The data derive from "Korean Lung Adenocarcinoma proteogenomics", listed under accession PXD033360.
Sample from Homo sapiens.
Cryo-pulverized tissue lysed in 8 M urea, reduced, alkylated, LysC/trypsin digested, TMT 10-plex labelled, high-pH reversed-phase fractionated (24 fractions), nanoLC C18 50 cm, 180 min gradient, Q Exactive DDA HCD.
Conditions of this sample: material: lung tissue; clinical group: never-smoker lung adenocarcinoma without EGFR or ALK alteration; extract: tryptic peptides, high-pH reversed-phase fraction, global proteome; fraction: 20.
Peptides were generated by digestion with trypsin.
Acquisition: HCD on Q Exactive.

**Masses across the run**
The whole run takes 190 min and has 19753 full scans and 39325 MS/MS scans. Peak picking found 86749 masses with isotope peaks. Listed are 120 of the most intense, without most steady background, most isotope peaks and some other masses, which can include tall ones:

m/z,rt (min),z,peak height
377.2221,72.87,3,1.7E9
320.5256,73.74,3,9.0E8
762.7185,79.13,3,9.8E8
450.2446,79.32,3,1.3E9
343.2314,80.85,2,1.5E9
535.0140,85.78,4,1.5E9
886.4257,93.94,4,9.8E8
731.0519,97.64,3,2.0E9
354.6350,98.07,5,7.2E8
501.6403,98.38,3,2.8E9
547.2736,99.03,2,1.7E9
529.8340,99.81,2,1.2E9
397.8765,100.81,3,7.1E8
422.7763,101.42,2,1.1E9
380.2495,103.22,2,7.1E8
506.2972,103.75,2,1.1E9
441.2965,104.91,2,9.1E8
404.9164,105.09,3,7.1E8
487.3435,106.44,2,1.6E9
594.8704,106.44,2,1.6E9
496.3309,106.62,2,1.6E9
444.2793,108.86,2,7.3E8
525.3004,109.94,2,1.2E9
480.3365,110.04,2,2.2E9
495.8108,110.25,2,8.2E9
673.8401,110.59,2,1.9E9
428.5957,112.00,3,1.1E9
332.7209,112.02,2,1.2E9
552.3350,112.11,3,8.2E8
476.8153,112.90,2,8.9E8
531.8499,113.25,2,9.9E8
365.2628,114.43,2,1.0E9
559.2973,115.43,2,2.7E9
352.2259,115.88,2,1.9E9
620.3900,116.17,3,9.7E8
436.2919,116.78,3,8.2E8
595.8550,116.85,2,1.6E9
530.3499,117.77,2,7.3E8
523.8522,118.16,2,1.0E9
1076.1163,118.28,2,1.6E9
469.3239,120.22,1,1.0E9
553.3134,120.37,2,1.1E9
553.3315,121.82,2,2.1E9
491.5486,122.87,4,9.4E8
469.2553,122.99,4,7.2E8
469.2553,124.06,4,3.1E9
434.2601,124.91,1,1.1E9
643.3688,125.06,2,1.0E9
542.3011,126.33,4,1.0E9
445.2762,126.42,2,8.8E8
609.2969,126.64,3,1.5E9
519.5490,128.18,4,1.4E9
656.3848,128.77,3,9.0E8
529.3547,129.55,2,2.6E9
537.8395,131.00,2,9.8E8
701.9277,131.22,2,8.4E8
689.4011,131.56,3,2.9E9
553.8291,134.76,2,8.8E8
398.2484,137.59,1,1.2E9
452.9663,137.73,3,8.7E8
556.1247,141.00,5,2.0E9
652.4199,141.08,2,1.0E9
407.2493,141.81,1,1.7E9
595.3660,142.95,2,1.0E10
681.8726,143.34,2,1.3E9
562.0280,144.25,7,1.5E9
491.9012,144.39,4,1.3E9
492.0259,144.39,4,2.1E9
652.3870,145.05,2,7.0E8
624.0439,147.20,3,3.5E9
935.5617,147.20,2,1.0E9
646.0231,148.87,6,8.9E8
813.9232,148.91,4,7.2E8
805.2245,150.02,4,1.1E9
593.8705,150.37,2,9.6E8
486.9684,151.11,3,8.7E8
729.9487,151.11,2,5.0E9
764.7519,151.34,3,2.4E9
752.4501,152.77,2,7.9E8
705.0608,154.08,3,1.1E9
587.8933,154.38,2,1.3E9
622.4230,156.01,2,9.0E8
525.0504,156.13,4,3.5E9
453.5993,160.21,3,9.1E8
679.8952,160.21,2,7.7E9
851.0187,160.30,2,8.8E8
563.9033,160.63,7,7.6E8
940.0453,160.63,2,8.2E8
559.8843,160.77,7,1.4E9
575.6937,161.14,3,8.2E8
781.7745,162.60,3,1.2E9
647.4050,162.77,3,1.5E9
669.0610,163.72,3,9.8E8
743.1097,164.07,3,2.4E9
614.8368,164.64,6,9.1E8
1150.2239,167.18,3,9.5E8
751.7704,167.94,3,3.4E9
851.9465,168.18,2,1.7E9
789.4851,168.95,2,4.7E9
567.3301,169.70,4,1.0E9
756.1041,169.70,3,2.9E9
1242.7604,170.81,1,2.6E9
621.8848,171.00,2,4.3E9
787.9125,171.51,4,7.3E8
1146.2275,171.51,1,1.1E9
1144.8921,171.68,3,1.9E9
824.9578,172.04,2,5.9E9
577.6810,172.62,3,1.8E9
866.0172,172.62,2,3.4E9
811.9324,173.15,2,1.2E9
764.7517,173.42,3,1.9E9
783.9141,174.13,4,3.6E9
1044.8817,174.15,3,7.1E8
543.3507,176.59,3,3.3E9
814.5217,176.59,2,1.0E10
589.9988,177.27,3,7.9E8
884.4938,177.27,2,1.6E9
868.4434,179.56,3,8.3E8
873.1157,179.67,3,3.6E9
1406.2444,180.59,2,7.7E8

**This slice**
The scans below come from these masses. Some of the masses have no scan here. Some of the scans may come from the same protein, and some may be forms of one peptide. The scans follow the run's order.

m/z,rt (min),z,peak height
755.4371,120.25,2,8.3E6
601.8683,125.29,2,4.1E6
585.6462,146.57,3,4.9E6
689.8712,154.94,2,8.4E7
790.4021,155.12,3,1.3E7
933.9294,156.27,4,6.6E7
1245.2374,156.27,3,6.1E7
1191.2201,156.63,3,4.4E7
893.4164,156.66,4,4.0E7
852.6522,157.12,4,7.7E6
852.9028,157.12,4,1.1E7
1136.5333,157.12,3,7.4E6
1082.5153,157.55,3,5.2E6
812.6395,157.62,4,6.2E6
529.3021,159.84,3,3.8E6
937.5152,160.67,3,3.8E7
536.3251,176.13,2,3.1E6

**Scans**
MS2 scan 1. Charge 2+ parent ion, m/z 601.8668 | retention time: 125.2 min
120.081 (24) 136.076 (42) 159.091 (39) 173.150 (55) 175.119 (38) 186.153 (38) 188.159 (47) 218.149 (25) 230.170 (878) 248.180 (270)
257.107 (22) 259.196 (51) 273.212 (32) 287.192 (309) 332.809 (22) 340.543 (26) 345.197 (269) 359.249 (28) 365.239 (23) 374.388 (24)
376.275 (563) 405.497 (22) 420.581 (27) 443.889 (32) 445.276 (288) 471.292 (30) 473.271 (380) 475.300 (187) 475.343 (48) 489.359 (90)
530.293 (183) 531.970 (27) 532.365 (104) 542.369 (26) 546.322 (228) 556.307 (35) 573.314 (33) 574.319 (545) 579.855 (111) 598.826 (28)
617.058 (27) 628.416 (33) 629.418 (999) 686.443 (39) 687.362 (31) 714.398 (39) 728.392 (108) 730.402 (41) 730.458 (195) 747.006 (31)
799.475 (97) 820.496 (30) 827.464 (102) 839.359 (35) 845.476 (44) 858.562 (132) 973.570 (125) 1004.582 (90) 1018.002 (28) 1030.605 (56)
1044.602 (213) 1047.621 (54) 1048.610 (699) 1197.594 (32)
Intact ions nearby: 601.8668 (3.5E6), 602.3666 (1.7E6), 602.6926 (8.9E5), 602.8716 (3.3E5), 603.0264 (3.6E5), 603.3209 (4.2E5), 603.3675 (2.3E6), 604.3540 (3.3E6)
Identified fragments: {"159.091": "imm(W)", "230.170": "cleaved tag", "259.196": "a(1)", "287.192": "b(1)", "359.249": "y(1)-NH3", "376.275": "y(1)", "445.276": "a(2)", "473.271": "b(2)", "475.343": "y(2)", "532.365": "y(3)", "546.322": "a(3)", "556.307": "b(3)-H2O", "574.319": "b(3)", "629.418": "y(4)", "728.392": "b(5)", "827.464": "b(6)"}
Possible identities:
* [TMT6plex]-GWTPGVK[TMT6plex] (prob. 99%)
Protein: Myeloperoxidase (MPO, P05164)

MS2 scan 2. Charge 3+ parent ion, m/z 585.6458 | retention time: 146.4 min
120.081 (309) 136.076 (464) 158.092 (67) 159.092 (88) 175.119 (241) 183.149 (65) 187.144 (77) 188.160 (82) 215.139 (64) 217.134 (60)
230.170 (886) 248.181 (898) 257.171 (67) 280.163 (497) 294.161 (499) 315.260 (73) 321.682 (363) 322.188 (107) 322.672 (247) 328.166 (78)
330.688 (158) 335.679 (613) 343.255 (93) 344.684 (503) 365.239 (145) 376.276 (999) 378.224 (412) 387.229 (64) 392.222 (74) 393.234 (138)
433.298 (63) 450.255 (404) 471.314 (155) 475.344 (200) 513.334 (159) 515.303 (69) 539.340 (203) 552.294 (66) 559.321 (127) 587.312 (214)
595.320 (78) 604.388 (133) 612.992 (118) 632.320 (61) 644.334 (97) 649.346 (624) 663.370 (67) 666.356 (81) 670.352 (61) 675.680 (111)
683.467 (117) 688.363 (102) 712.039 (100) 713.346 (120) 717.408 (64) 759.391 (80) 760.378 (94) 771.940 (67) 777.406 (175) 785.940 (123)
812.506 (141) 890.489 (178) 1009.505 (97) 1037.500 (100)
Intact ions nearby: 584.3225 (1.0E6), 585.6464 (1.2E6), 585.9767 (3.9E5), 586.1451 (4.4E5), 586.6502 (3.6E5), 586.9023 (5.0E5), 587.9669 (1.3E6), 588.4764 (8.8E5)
Identified fragments: {"120.081": "imm(F)", "136.076": "imm(Y)", "158.092": "y(1)-NH3", "175.119": "y(1)", "230.170": "cleaved tag", "294.161": "b(3)++", "322.188": "y(2)", "335.679": "b(4)-H2O++", "344.684": "b(4)++", "365.239": "a(1)", "392.222": "b(5)-H2O++", "393.234": "b(1)", "450.255": "b(2)", "552.294": "y(4)-CH4SO", "559.321": "a(3)", "587.312": "b(3)", "644.334": "y(10)-H2O++", "649.346": "y(5)-CH4SO", "670.352": "b(4)-H2O", "688.363": "b(4)", "713.346": "y(5)", "777.406": "y(6)-CH4SO", "890.489": "y(7)-CH4SO"}
Possible identities:
* [TMT6plex]-YGHTLIQPFM[Oxidation]FR (prob. 99%)
Protein: Myeloperoxidase (MPO, P05164)

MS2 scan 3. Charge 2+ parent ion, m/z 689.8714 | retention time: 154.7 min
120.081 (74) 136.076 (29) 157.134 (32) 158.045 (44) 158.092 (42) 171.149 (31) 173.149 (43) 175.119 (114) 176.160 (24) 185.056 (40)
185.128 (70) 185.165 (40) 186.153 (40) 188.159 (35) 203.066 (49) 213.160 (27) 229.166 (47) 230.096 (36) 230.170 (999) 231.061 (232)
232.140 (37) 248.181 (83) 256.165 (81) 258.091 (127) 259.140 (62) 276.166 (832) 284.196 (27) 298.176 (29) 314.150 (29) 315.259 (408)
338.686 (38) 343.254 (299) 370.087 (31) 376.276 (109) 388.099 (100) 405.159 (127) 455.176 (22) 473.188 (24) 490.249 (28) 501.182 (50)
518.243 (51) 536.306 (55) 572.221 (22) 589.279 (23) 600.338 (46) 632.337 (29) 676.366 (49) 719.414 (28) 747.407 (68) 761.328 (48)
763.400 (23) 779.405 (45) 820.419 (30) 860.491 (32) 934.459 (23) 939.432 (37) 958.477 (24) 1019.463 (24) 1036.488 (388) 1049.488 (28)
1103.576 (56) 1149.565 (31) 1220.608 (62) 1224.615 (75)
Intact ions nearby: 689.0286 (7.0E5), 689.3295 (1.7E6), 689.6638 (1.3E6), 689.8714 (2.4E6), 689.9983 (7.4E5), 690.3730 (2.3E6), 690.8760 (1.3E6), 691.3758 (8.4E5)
Identified fragments: {"120.081": "imm(F)", "157.134": "internal LA-CO", "158.092": "y(1)-NH3", "175.119": "y(1)", "185.128": "internal LA", "230.096": "internal PC[Carbamidomethyl]-CO", "230.170": "cleaved tag", "258.091": "internal PC[Carbamidomethyl]", "259.140": "y(2)-NH3", "276.166": "y(2)", "315.259": "a(1)", "343.254": "b(1)", "405.159": "internal PC[Carbamidomethyl]F", "518.243": "internal PC[Carbamidomethyl]FL", "589.279": "internal PC[Carbamidomethyl]FLA", "600.338": "b(3)", "632.337": "y(6)", "719.414": "a(4)", "747.407": "b(4)", "779.405": "y(7)", "860.491": "b(5)", "939.432": "y(8)", "1019.463": "y(9)-NH3", "1036.488": "y(9)", "1103.576": "b(8)"}
Possible identities:
* [TMT6plex]-IPC[Carbamidomethyl]FLAGDTR (prob. 99%)
Protein: Myeloperoxidase (MPO, P05164) (or a close relative)

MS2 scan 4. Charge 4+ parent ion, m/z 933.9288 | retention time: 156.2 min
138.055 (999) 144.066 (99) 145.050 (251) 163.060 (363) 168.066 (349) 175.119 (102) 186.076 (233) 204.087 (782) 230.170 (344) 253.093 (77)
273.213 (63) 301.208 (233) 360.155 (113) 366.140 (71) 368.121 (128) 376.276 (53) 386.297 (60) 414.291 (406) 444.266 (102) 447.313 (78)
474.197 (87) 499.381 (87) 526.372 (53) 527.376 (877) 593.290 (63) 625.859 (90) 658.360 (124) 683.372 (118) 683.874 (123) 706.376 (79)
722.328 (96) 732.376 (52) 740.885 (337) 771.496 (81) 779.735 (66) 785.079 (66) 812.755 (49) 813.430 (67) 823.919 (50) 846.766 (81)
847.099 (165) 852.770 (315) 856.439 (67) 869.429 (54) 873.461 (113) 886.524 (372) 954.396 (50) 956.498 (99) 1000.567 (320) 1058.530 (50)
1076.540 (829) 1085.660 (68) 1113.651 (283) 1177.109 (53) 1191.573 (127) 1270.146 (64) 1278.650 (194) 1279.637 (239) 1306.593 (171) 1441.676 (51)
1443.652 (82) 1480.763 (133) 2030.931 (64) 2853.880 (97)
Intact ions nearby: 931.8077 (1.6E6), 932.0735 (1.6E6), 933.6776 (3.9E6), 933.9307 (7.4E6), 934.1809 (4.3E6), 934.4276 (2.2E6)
Identified fragments: {"138.055": "HexNAc fragment oxonium", "144.066": "HexNAc fragment oxonium", "168.066": "HexNAc-2H2O oxonium", "175.119": "y(1)", "186.076": "HexNAc-H2O oxonium", "204.087": "HexNAc oxonium", "230.170": "cleaved tag", "253.093": "internal HD", "273.213": "a(1)", "301.208": "b(1)", "360.155": "internal PFD", "366.140": "HexHexNAc oxonium", "368.121": "internal HDD", "386.297": "a(2)", "414.291": "b(2)", "474.197": "internal PFDN", "499.381": "a(3)", "527.376": "b(3)", "625.859": "b(9)++", "683.372": "b(10)++", "683.874": "b(10)++ 13C", "732.376": "b(11)-NH3++", "740.885": "b(11)++", "771.496": "b(5)", "785.079": "Y0+++", "852.770": "Y1+++", "856.439": "y(7)-NH3", "869.429": "b(13)++", "873.461": "y(7)", "886.524": "b(6)", "1000.567": "b(7)", "1085.660": "a(8)", "1113.651": "b(8)", "1177.109": "Y0++", "1278.650": "Y1++", "1480.763": "b(11)"}
Possible identities:
* [TMT6plex]-ALLPFDNLHDDPC[Carbamidomethyl]LLTN[Glycan:HexNAc2Hex6]R as its M+1 isotope (prob. 90%)
Protein: Myeloperoxidase (MPO, P05164) (or a close relative)

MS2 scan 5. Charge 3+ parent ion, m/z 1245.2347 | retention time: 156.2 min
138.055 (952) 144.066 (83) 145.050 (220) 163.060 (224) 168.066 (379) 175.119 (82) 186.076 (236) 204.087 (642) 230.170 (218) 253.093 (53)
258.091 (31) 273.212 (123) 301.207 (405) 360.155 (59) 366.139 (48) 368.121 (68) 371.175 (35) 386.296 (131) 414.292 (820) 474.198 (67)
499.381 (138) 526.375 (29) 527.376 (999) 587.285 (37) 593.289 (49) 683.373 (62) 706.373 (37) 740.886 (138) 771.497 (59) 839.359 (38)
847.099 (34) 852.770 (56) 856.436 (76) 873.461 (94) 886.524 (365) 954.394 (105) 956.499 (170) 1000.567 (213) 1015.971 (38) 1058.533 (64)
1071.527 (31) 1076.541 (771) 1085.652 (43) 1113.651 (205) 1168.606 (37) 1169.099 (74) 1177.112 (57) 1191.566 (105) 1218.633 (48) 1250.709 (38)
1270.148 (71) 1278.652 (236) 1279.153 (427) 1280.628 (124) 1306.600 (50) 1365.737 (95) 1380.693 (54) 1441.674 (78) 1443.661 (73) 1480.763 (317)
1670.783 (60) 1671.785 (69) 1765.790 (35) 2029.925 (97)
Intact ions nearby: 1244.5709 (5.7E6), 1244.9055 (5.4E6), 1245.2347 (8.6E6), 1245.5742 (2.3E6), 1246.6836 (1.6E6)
Identified fragments: {"138.055": "HexNAc fragment oxonium", "144.066": "HexNAc fragment oxonium", "168.066": "HexNAc-2H2O oxonium", "175.119": "y(1)", "186.076": "HexNAc-H2O oxonium", "204.087": "HexNAc oxonium", "230.170": "cleaved tag", "253.093": "internal HD", "258.091": "internal PC[Carbamidomethyl]", "273.212": "a(1)", "301.207": "b(1)", "360.155": "internal PFD", "366.139": "HexHexNAc oxonium", "368.121": "internal HDD", "371.175": "internal PC[Carbamidomethyl]L", "386.296": "a(2)", "414.292": "b(2)", "474.198": "internal PFDN", "499.381": "a(3)", "527.376": "b(3)", "587.285": "internal PFDNL", "683.373": "b(10)++", "740.886": "b(11)++", "771.497": "b(5)", "852.770": "Y1+++", "856.436": "y(7)-NH3", "873.461": "y(7)", "886.524": "b(6)", "1000.567": "b(7)", "1085.652": "a(8)", "1113.651": "b(8)", "1177.112": "Y0++", "1250.709": "b(9)", "1278.652": "Y1++", "1279.153": "Y1++ 13C", "1365.737": "b(10)", "1480.763": "b(11)"}
Possible identities:
* [TMT6plex]-ALLPFDNLHDDPC[Carbamidomethyl]LLTN[Glycan:HexNAc2Hex6]R as its M+2 isotope (prob. 90%)
Protein: Myeloperoxidase (MPO, P05164) (or a close relative)

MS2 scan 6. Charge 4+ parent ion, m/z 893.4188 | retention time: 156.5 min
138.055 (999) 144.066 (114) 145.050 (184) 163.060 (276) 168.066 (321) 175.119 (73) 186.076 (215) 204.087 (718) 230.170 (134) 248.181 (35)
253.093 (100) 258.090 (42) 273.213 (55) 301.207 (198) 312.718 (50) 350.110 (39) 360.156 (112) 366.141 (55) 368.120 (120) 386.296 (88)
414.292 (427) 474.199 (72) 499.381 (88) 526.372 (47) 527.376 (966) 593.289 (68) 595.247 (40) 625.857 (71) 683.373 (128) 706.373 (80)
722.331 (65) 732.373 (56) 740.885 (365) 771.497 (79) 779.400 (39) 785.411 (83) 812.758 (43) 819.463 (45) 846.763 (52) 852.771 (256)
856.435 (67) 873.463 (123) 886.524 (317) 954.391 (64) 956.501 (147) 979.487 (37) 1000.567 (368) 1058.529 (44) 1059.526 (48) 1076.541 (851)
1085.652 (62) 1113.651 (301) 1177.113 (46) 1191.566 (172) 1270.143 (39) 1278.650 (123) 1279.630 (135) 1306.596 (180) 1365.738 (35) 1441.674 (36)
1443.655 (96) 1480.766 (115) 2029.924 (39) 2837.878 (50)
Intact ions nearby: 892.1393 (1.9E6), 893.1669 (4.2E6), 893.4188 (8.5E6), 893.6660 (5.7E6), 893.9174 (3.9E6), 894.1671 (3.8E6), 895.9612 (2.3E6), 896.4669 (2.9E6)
Identified fragments: {"138.055": "HexNAc fragment oxonium", "144.066": "HexNAc fragment oxonium", "168.066": "HexNAc-2H2O oxonium", "175.119": "y(1)", "186.076": "HexNAc-H2O oxonium", "204.087": "HexNAc oxonium", "230.170": "cleaved tag", "253.093": "internal HD", "258.090": "internal PC[Carbamidomethyl]", "273.213": "a(1)", "301.207": "b(1)", "360.156": "internal PFD", "366.141": "HexHexNAc oxonium", "368.120": "internal HDD", "386.296": "a(2)", "414.292": "b(2)", "474.199": "internal PFDN", "499.381": "a(3)", "527.376": "b(3)", "625.857": "b(9)++", "683.373": "b(10)++", "732.373": "b(11)-NH3++", "740.885": "b(11)++", "771.497": "b(5)", "852.771": "Y1+++", "856.435": "y(7)-NH3", "873.463": "y(7)", "886.524": "b(6)", "1000.567": "b(7)", "1085.652": "a(8)", "1113.651": "b(8)", "1177.113": "Y0++", "1278.650": "Y1++", "1365.738": "b(10)", "1480.766": "b(11)"}
Possible identities:
* [TMT6plex]-ALLPFDNLHDDPC[Carbamidomethyl]LLTN[Glycan:HexNAc2Hex5]R as its M+1 isotope (prob. 90%)
Protein: Myeloperoxidase (MPO, P05164) (or a close relative)

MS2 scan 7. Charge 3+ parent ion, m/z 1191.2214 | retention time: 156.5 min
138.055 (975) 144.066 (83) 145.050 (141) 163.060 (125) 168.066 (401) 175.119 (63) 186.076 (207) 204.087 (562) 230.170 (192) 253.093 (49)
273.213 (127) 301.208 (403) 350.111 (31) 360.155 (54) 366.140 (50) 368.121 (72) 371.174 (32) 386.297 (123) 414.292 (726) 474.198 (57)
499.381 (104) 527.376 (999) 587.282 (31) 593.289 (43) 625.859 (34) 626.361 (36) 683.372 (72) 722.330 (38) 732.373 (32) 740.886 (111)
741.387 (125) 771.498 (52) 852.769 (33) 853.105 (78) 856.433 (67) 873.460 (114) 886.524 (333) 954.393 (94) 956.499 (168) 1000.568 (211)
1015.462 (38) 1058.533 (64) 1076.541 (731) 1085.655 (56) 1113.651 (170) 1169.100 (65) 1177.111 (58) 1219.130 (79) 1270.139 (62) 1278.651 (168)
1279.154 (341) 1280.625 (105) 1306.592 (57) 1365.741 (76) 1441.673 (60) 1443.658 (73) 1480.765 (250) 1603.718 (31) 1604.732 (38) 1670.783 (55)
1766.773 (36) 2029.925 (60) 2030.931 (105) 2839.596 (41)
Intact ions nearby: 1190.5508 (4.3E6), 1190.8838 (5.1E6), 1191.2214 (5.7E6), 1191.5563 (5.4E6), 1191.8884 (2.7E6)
Identified fragments: {"138.055": "HexNAc fragment oxonium", "144.066": "HexNAc fragment oxonium", "168.066": "HexNAc-2H2O oxonium", "175.119": "y(1)", "186.076": "HexNAc-H2O oxonium", "204.087": "HexNAc oxonium", "230.170": "cleaved tag", "253.093": "internal HD", "273.213": "a(1)", "301.208": "b(1)", "360.155": "internal PFD", "366.140": "HexHexNAc oxonium", "368.121": "internal HDD", "371.174": "internal PC[Carbamidomethyl]L", "386.297": "a(2)", "414.292": "b(2)", "474.198": "internal PFDN", "499.381": "a(3)", "527.376": "b(3)", "587.282": "internal PFDNL", "625.859": "b(9)++", "626.361": "b(9)++ 13C", "683.372": "b(10)++", "732.373": "b(11)-NH3++", "740.886": "b(11)++", "741.387": "b(11)++ 13C", "771.498": "b(5)", "852.769": "Y1+++", "853.105": "Y1+++ 13C", "856.433": "y(7)-NH3", "873.460": "y(7)", "886.524": "b(6)", "1000.568": "b(7)", "1085.655": "a(8)", "1113.651": "b(8)", "1177.111": "Y0++", "1278.651": "Y1++", "1279.154": "Y1++ 13C", "1365.741": "b(10)", "1480.765": "b(11)"}
Possible identities:
* [TMT6plex]-ALLPFDNLHDDPC[Carbamidomethyl]LLTN[Glycan:HexNAc2Hex5]R as its M+2 isotope (prob. 90%)
Protein: Myeloperoxidase (MPO, P05164) (or a close relative)

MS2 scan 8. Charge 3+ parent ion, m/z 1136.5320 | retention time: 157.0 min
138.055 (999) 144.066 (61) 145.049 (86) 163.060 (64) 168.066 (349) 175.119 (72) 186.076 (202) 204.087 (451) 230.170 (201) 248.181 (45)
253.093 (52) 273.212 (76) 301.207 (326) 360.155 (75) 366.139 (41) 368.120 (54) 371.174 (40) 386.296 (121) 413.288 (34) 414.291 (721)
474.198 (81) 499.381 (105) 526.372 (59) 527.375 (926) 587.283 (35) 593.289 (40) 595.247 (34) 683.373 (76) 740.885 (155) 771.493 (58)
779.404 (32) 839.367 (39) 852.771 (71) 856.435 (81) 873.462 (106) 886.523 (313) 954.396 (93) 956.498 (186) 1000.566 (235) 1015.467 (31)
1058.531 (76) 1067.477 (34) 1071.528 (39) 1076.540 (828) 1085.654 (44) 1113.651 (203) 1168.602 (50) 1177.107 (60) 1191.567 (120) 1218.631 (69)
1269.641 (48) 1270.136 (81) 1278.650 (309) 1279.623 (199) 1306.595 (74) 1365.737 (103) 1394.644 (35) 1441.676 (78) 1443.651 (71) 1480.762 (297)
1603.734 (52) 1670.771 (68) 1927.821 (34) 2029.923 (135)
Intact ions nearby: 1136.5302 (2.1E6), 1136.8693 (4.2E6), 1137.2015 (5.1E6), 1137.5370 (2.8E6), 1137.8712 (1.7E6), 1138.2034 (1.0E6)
Identified fragments: {"138.055": "HexNAc fragment oxonium", "144.066": "HexNAc fragment oxonium", "168.066": "HexNAc-2H2O oxonium", "175.119": "y(1)", "186.076": "HexNAc-H2O oxonium", "204.087": "HexNAc oxonium", "230.170": "cleaved tag", "253.093": "internal HD", "273.212": "a(1)", "301.207": "b(1)", "360.155": "internal PFD", "366.139": "HexHexNAc oxonium", "368.120": "internal HDD", "371.174": "internal PC[Carbamidomethyl]L", "386.296": "a(2)", "414.291": "b(2)", "474.198": "internal PFDN", "499.381": "a(3)", "527.375": "b(3)", "587.283": "internal PFDNL", "683.373": "b(10)++", "740.885": "b(11)++", "771.493": "b(5)", "852.771": "Y1+++", "856.435": "y(7)-NH3", "873.462": "y(7)", "886.523": "b(6)", "1000.566": "b(7)", "1085.654": "a(8)", "1113.651": "b(8)", "1177.107": "Y0++", "1278.650": "Y1++", "1365.737": "b(10)", "1480.762": "b(11)"}
Possible identities:
* [TMT6plex]-ALLPFDNLHDDPC[Carbamidomethyl]LLTN[Glycan:HexNAc2Hex4]R (prob. 90%)
Protein: Myeloperoxidase (MPO, P05164) (or a close relative)

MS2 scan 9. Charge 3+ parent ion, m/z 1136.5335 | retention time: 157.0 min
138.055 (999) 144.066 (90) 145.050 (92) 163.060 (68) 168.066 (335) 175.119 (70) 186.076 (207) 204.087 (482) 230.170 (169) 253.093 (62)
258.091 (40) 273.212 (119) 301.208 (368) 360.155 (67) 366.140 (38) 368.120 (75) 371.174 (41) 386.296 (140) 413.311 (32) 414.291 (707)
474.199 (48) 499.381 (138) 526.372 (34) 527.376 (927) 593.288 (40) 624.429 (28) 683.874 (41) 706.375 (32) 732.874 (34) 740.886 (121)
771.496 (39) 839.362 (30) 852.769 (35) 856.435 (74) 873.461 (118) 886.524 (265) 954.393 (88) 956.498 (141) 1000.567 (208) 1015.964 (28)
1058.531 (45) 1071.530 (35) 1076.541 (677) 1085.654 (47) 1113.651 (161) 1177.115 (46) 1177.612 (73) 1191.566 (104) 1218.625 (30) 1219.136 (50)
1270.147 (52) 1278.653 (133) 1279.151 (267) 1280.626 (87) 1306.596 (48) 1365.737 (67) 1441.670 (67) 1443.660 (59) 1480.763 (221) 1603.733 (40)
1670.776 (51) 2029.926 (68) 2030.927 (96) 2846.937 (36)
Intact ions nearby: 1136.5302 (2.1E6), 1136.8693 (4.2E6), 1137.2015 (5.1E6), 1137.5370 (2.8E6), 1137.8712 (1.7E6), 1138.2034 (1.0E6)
Identified fragments: {"138.055": "HexNAc fragment oxonium", "144.066": "HexNAc fragment oxonium", "168.066": "HexNAc-2H2O oxonium", "175.119": "y(1)", "186.076": "HexNAc-H2O oxonium", "204.087": "HexNAc oxonium", "230.170": "cleaved tag", "253.093": "internal HD", "258.091": "internal PC[Carbamidomethyl]", "273.212": "a(1)", "301.208": "b(1)", "360.155": "internal PFD", "366.140": "HexHexNAc oxonium", "368.120": "internal HDD", "371.174": "internal PC[Carbamidomethyl]L", "386.296": "a(2)", "414.291": "b(2)", "474.199": "internal PFDN", "499.381": "a(3)", "527.376": "b(3)", "624.429": "b(4)", "740.886": "b(11)++", "771.496": "b(5)", "852.769": "Y1+++", "856.435": "y(7)-NH3", "873.461": "y(7)", "886.524": "b(6)", "1000.567": "b(7)", "1085.654": "a(8)", "1113.651": "b(8)", "1177.115": "Y0++", "1177.612": "Y0++ 13C", "1278.653": "Y1++", "1279.151": "Y1++ 13C", "1365.737": "b(10)", "1480.763": "b(11)"}
Possible identities:
* [TMT6plex]-ALLPFDNLHDDPC[Carbamidomethyl]LLTN[Glycan:HexNAc2Hex4]R (prob. 90%)
Protein: Myeloperoxidase (MPO, P05164) (or a close relative)

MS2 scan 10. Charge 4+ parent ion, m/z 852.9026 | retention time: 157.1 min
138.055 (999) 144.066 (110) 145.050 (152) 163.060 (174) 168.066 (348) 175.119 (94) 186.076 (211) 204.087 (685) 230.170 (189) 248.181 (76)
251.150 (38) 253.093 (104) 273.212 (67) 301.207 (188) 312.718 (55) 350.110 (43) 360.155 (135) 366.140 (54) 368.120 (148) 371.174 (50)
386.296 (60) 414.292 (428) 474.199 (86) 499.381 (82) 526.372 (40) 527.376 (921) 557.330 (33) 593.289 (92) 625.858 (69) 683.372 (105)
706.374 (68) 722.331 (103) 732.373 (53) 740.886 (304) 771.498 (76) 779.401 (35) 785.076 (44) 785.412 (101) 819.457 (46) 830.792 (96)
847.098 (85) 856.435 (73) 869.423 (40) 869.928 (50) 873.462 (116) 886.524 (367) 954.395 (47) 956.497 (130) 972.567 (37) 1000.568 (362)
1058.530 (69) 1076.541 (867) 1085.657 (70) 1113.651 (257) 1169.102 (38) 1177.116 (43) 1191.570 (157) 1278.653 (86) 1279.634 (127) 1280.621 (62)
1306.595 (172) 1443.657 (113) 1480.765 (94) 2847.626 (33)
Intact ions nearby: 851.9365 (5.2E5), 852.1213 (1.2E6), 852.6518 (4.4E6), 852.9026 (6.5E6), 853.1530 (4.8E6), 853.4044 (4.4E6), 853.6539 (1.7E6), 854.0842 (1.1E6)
Identified fragments: {"138.055": "HexNAc fragment oxonium", "144.066": "HexNAc fragment oxonium", "168.066": "HexNAc-2H2O oxonium", "175.119": "y(1)", "186.076": "HexNAc-H2O oxonium", "204.087": "HexNAc oxonium", "230.170": "cleaved tag", "251.150": "internal LH", "253.093": "internal HD", "273.212": "a(1)", "301.207": "b(1)", "360.155": "internal PFD", "366.140": "HexHexNAc oxonium", "368.120": "internal HDD", "371.174": "internal PC[Carbamidomethyl]L", "386.296": "a(2)", "414.292": "b(2)", "474.199": "internal PFDN", "499.381": "a(3)", "527.376": "b(3)", "625.858": "b(9)++", "683.372": "b(10)++", "732.373": "b(11)-NH3++", "740.886": "b(11)++", "771.498": "b(5)", "785.076": "Y0+++", "785.412": "Y0+++ 13C", "856.435": "y(7)-NH3", "869.423": "b(13)++", "869.928": "b(13)++ 13C", "873.462": "y(7)", "886.524": "b(6)", "972.567": "a(7)", "1000.568": "b(7)", "1085.657": "a(8)", "1113.651": "b(8)", "1177.116": "Y0++", "1278.653": "Y1++", "1480.765": "b(11)"}
Possible identities:
* [TMT6plex]-ALLPFDNLHDDPC[Carbamidomethyl]LLTN[Glycan:HexNAc2Hex4]R as its M+1 isotope (prob. 90%)
Protein: Myeloperoxidase (MPO, P05164) (or a close relative)

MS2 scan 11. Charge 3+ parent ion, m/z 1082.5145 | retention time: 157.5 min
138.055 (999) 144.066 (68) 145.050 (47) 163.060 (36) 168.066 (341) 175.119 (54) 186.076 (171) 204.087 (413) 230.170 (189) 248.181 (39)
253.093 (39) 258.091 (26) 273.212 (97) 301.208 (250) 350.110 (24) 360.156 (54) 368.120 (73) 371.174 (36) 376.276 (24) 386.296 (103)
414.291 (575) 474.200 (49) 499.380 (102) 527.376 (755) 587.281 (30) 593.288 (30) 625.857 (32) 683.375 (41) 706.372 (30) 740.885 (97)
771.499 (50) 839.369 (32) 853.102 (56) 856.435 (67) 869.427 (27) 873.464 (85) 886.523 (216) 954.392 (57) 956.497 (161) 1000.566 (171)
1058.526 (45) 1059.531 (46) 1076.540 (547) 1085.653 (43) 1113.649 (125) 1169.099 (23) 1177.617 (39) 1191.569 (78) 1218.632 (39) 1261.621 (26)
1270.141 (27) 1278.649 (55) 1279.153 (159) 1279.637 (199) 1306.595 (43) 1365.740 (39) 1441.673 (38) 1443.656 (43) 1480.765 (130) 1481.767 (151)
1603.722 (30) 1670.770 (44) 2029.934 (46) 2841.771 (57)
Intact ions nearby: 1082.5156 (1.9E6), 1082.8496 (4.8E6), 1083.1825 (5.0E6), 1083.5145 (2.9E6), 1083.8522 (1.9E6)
Identified fragments: no ion series assigned
Possible identities: unassigned

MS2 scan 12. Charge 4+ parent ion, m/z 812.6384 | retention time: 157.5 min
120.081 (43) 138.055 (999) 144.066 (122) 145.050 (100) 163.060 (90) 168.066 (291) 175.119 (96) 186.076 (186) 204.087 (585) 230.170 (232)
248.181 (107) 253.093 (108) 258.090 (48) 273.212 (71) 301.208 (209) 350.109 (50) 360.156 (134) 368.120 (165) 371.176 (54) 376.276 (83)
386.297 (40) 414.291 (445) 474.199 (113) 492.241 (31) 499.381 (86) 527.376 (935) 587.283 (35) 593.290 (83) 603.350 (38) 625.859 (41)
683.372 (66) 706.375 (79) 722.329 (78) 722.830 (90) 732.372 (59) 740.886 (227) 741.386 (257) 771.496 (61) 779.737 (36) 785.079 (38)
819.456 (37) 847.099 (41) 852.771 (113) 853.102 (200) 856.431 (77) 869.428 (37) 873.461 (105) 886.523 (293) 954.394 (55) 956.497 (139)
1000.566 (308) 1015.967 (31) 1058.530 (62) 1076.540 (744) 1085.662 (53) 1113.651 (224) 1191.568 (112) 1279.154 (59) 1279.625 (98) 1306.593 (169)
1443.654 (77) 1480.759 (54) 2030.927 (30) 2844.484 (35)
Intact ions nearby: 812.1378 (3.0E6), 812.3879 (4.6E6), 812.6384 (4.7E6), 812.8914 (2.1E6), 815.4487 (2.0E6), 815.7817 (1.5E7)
Identified fragments: {"120.081": "imm(F)", "138.055": "HexNAc fragment oxonium", "144.066": "HexNAc fragment oxonium", "168.066": "HexNAc-2H2O oxonium", "175.119": "y(1)", "186.076": "HexNAc-H2O oxonium", "204.087": "HexNAc oxonium", "230.170": "cleaved tag", "253.093": "internal HD", "258.090": "internal PC[Carbamidomethyl]", "273.212": "a(1)", "301.208": "b(1)", "360.156": "internal PFD", "368.120": "internal HDD", "371.176": "internal PC[Carbamidomethyl]L", "386.297": "a(2)", "414.291": "b(2)", "474.199": "internal PFDN", "499.381": "a(3)", "527.376": "b(3)", "587.283": "internal PFDNL", "625.859": "b(9)++", "683.372": "b(10)++", "732.372": "b(11)-NH3++", "740.886": "b(11)++", "741.386": "b(11)++ 13C", "771.496": "b(5)", "785.079": "Y0+++", "852.771": "Y1+++", "853.102": "Y1+++ 13C", "856.431": "y(7)-NH3", "869.428": "b(13)++", "873.461": "y(7)", "886.523": "b(6)", "1000.566": "b(7)", "1085.662": "a(8)", "1113.651": "b(8)", "1480.759": "b(11)"}
Possible identities:
* [TMT6plex]-ALLPFDNLHDDPC[Carbamidomethyl]LLTN[Glycan:HexNAc2Hex3]R as its M+2 isotope (prob. 90%)
Protein: Myeloperoxidase (MPO, P05164) (or a close relative)

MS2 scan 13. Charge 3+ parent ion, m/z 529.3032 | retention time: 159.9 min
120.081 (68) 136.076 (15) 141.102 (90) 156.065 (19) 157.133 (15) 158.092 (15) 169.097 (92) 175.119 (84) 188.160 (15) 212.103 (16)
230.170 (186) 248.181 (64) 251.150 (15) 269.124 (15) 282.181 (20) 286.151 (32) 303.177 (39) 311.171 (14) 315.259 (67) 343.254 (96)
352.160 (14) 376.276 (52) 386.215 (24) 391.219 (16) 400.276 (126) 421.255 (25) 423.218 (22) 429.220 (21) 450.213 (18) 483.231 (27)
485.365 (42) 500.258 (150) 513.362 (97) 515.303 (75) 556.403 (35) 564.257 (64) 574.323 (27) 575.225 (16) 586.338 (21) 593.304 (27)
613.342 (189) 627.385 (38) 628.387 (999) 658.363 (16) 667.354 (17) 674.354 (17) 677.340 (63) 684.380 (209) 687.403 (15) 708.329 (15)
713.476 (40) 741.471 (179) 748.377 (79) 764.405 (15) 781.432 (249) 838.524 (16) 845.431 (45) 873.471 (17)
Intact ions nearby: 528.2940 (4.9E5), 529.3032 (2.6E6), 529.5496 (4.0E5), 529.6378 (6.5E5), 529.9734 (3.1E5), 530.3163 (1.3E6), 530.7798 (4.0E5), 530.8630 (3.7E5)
Identified fragments: {"141.102": "internal PA-CO", "158.092": "y(1)-NH3", "169.097": "internal PA", "175.119": "y(1)", "230.170": "cleaved tag", "282.181": "internal LPA", "286.151": "y(2)-NH3", "303.177": "y(2)", "315.259": "a(1)", "343.254": "b(1)", "386.215": "y(3)-CH4SO", "391.219": "y(7)-CH4SO++", "400.276": "b(2)", "423.218": "y(7)++", "450.213": "y(3)", "485.365": "a(3)", "500.258": "y(4)-CH4SO", "513.362": "b(3)", "564.257": "y(4)", "613.342": "y(5)-CH4SO", "628.387": "b(4)", "677.340": "y(5)", "684.380": "y(6)-CH4SO", "713.476": "a(5)", "741.471": "b(5)", "748.377": "y(6)", "781.432": "y(7)-CH4SO", "838.524": "b(6)", "845.431": "y(7)"}
Possible identities:
* [TMT6plex]-IGLDLPALNM[Oxidation]QR (prob. 99%)
Protein: Myeloperoxidase (MPO, P05164)

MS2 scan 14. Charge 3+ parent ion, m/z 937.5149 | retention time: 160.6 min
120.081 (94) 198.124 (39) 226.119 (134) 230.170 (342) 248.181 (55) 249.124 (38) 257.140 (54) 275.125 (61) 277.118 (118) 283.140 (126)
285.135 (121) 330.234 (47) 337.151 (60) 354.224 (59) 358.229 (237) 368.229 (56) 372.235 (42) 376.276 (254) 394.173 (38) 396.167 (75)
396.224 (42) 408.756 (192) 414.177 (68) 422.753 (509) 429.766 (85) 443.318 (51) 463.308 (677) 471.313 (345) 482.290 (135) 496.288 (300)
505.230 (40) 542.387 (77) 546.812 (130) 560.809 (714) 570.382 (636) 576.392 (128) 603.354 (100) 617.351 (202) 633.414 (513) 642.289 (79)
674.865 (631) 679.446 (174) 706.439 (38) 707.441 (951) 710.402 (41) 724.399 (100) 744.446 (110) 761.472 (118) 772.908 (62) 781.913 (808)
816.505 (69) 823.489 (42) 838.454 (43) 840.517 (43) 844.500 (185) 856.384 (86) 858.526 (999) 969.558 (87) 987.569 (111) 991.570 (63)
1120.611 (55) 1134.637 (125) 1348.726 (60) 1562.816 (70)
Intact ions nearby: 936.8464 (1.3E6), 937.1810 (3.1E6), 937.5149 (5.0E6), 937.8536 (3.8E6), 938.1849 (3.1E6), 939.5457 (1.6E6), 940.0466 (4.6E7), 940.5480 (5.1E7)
Identified fragments: {"120.081": "imm(F)", "198.124": "internal PQ-CO", "226.119": "internal PQ", "230.170": "cleaved tag", "249.124": "internal FE-CO", "257.140": "internal HF-CO", "275.125": "internal HH", "277.118": "internal FE", "283.140": "internal PQG", "285.135": "internal HF", "330.234": "a(1)", "354.224": "b(4)++", "358.229": "b(1)", "372.235": "y(5)-H2O++", "376.276": "y(1)", "396.167": "internal HFE-H2O", "396.224": "internal PQGI", "414.177": "internal HFE", "422.753": "b(5)++", "429.766": "y(6)++", "443.318": "a(2)", "463.308": "y(2)", "471.313": "b(2)", "496.288": "b(6)++", "505.230": "internal FEID", "542.387": "a(3)", "560.809": "b(7)++", "570.382": "b(3)", "576.392": "y(3)", "617.351": "b(8)++", "633.414": "y(4)", "674.865": "b(9)++", "679.446": "a(4)", "707.441": "b(4)", "724.399": "b(10)++", "744.446": "y(5)-NH3", "761.472": "y(5)", "772.908": "b(11)-H2O++", "781.913": "b(11)++", "816.505": "a(5)", "838.454": "b(12)++", "840.517": "y(6)-H2O", "844.500": "b(5)", "858.526": "y(6)", "969.558": "y(7)-H2O", "987.569": "y(7)", "991.570": "b(6)", "1120.611": "b(7)", "1134.637": "y(8)", "1348.726": "b(9)", "1562.816": "b(11)"}
Possible identities:
* [TMT6plex]-QLVHHFEIDVDIFEPQGISK[TMT6plex] as its M+1 isotope (prob. 99%)
Protein: Inter-alpha-trypsin inhibitor heavy chain H1 (ITIH1, P19827)

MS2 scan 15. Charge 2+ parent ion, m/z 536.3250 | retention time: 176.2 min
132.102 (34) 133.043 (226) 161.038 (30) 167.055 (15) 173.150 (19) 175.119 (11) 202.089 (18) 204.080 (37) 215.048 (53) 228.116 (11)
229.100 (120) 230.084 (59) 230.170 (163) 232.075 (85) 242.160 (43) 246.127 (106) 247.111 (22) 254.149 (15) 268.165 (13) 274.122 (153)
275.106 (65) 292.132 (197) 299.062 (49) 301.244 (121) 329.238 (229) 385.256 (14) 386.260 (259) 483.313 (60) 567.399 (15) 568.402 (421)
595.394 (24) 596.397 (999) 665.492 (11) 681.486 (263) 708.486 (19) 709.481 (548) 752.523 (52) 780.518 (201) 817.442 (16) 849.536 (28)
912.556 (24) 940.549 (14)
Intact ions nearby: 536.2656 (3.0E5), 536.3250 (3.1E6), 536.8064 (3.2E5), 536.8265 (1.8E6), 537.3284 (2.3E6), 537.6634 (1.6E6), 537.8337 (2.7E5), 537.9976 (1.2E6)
Identified fragments: {"132.102": "y(1)", "133.043": "imm(C(cam))", "204.080": "internal AC[Carbamidomethyl]-CO", "230.170": "cleaved tag", "232.075": "internal AC[Carbamidomethyl]", "268.165": "internal GPL", "274.122": "y(2)-H2O", "292.132": "y(2)", "301.244": "a(1)", "329.238": "b(1)", "386.260": "b(2)", "483.313": "b(3)", "568.402": "a(4)", "596.397": "b(4)", "681.486": "a(5)", "709.481": "b(5)", "752.523": "a(6)", "780.518": "b(6)", "912.556": "a(7)", "940.549": "b(7)"}
Possible identities:
* [TMT6plex]-VGPLLAC[Carbamidomethyl]I (prob. 50%)
* [TMT6plex]-VGPLLAC[Carbamidomethyl]L (prob. 50%)
Protein: Myeloperoxidase (MPO, P05164) (or a close relative)

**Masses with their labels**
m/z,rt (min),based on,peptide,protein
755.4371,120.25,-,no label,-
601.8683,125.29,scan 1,[TMT6plex]-GWTPGVK[TMT6plex],MPO
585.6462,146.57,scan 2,[TMT6plex]-YGHTLIQPFM[Oxidation]FR,MPO
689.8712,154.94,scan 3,[TMT6plex]-IPC[Carbamidomethyl]FLAGDTR,MPO (or a close relative)
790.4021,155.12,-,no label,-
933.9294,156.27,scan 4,[TMT6plex]-ALLPFDNLHDDPC[Carbamidomethyl]LLTN[Glycan:HexNAc2Hex6]R as its M+1 isotope,MPO (or a close relative)
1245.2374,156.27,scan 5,[TMT6plex]-ALLPFDNLHDDPC[Carbamidomethyl]LLTN[Glycan:HexNAc2Hex6]R as its M+2 isotope,MPO (or a close relative)
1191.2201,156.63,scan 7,[TMT6plex]-ALLPFDNLHDDPC[Carbamidomethyl]LLTN[Glycan:HexNAc2Hex5]R as its M+2 isotope,MPO (or a close relative)
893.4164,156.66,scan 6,[TMT6plex]-ALLPFDNLHDDPC[Carbamidomethyl]LLTN[Glycan:HexNAc2Hex5]R as its M+1 isotope,MPO (or a close relative)
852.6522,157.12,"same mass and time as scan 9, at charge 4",[TMT6plex]-ALLPFDNLHDDPC[Carbamidomethyl]LLTN[Glycan:HexNAc2Hex4]R,MPO (or a close relative)
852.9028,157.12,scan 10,[TMT6plex]-ALLPFDNLHDDPC[Carbamidomethyl]LLTN[Glycan:HexNAc2Hex4]R as its M+1 isotope,MPO (or a close relative)
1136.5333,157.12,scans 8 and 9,[TMT6plex]-ALLPFDNLHDDPC[Carbamidomethyl]LLTN[Glycan:HexNAc2Hex4]R,MPO (or a close relative)
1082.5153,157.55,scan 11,no label,-
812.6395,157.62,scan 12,[TMT6plex]-ALLPFDNLHDDPC[Carbamidomethyl]LLTN[Glycan:HexNAc2Hex3]R as its M+2 isotope,MPO (or a close relative)
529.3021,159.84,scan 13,[TMT6plex]-IGLDLPALNM[Oxidation]QR,MPO
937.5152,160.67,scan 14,[TMT6plex]-QLVHHFEIDVDIFEPQGISK[TMT6plex] as its M+1 isotope,ITIH1
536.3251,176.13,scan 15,[TMT6plex]-VGPLLAC[Carbamidomethyl]I (I or L uncertain),MPO (or a close relative)

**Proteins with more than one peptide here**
- Scans 1, 2, 3, 4, 5, 6, 7, 8, 9, 10, 12, 13 and 15: 6 peptides of Myeloperoxidase (MPO, P05164). These scans cover residues 212-218, 375-392, 396-405, 500-511, 579-590 and 657-664 of its 745 residues. 3 of the peptides could also come from a close relative.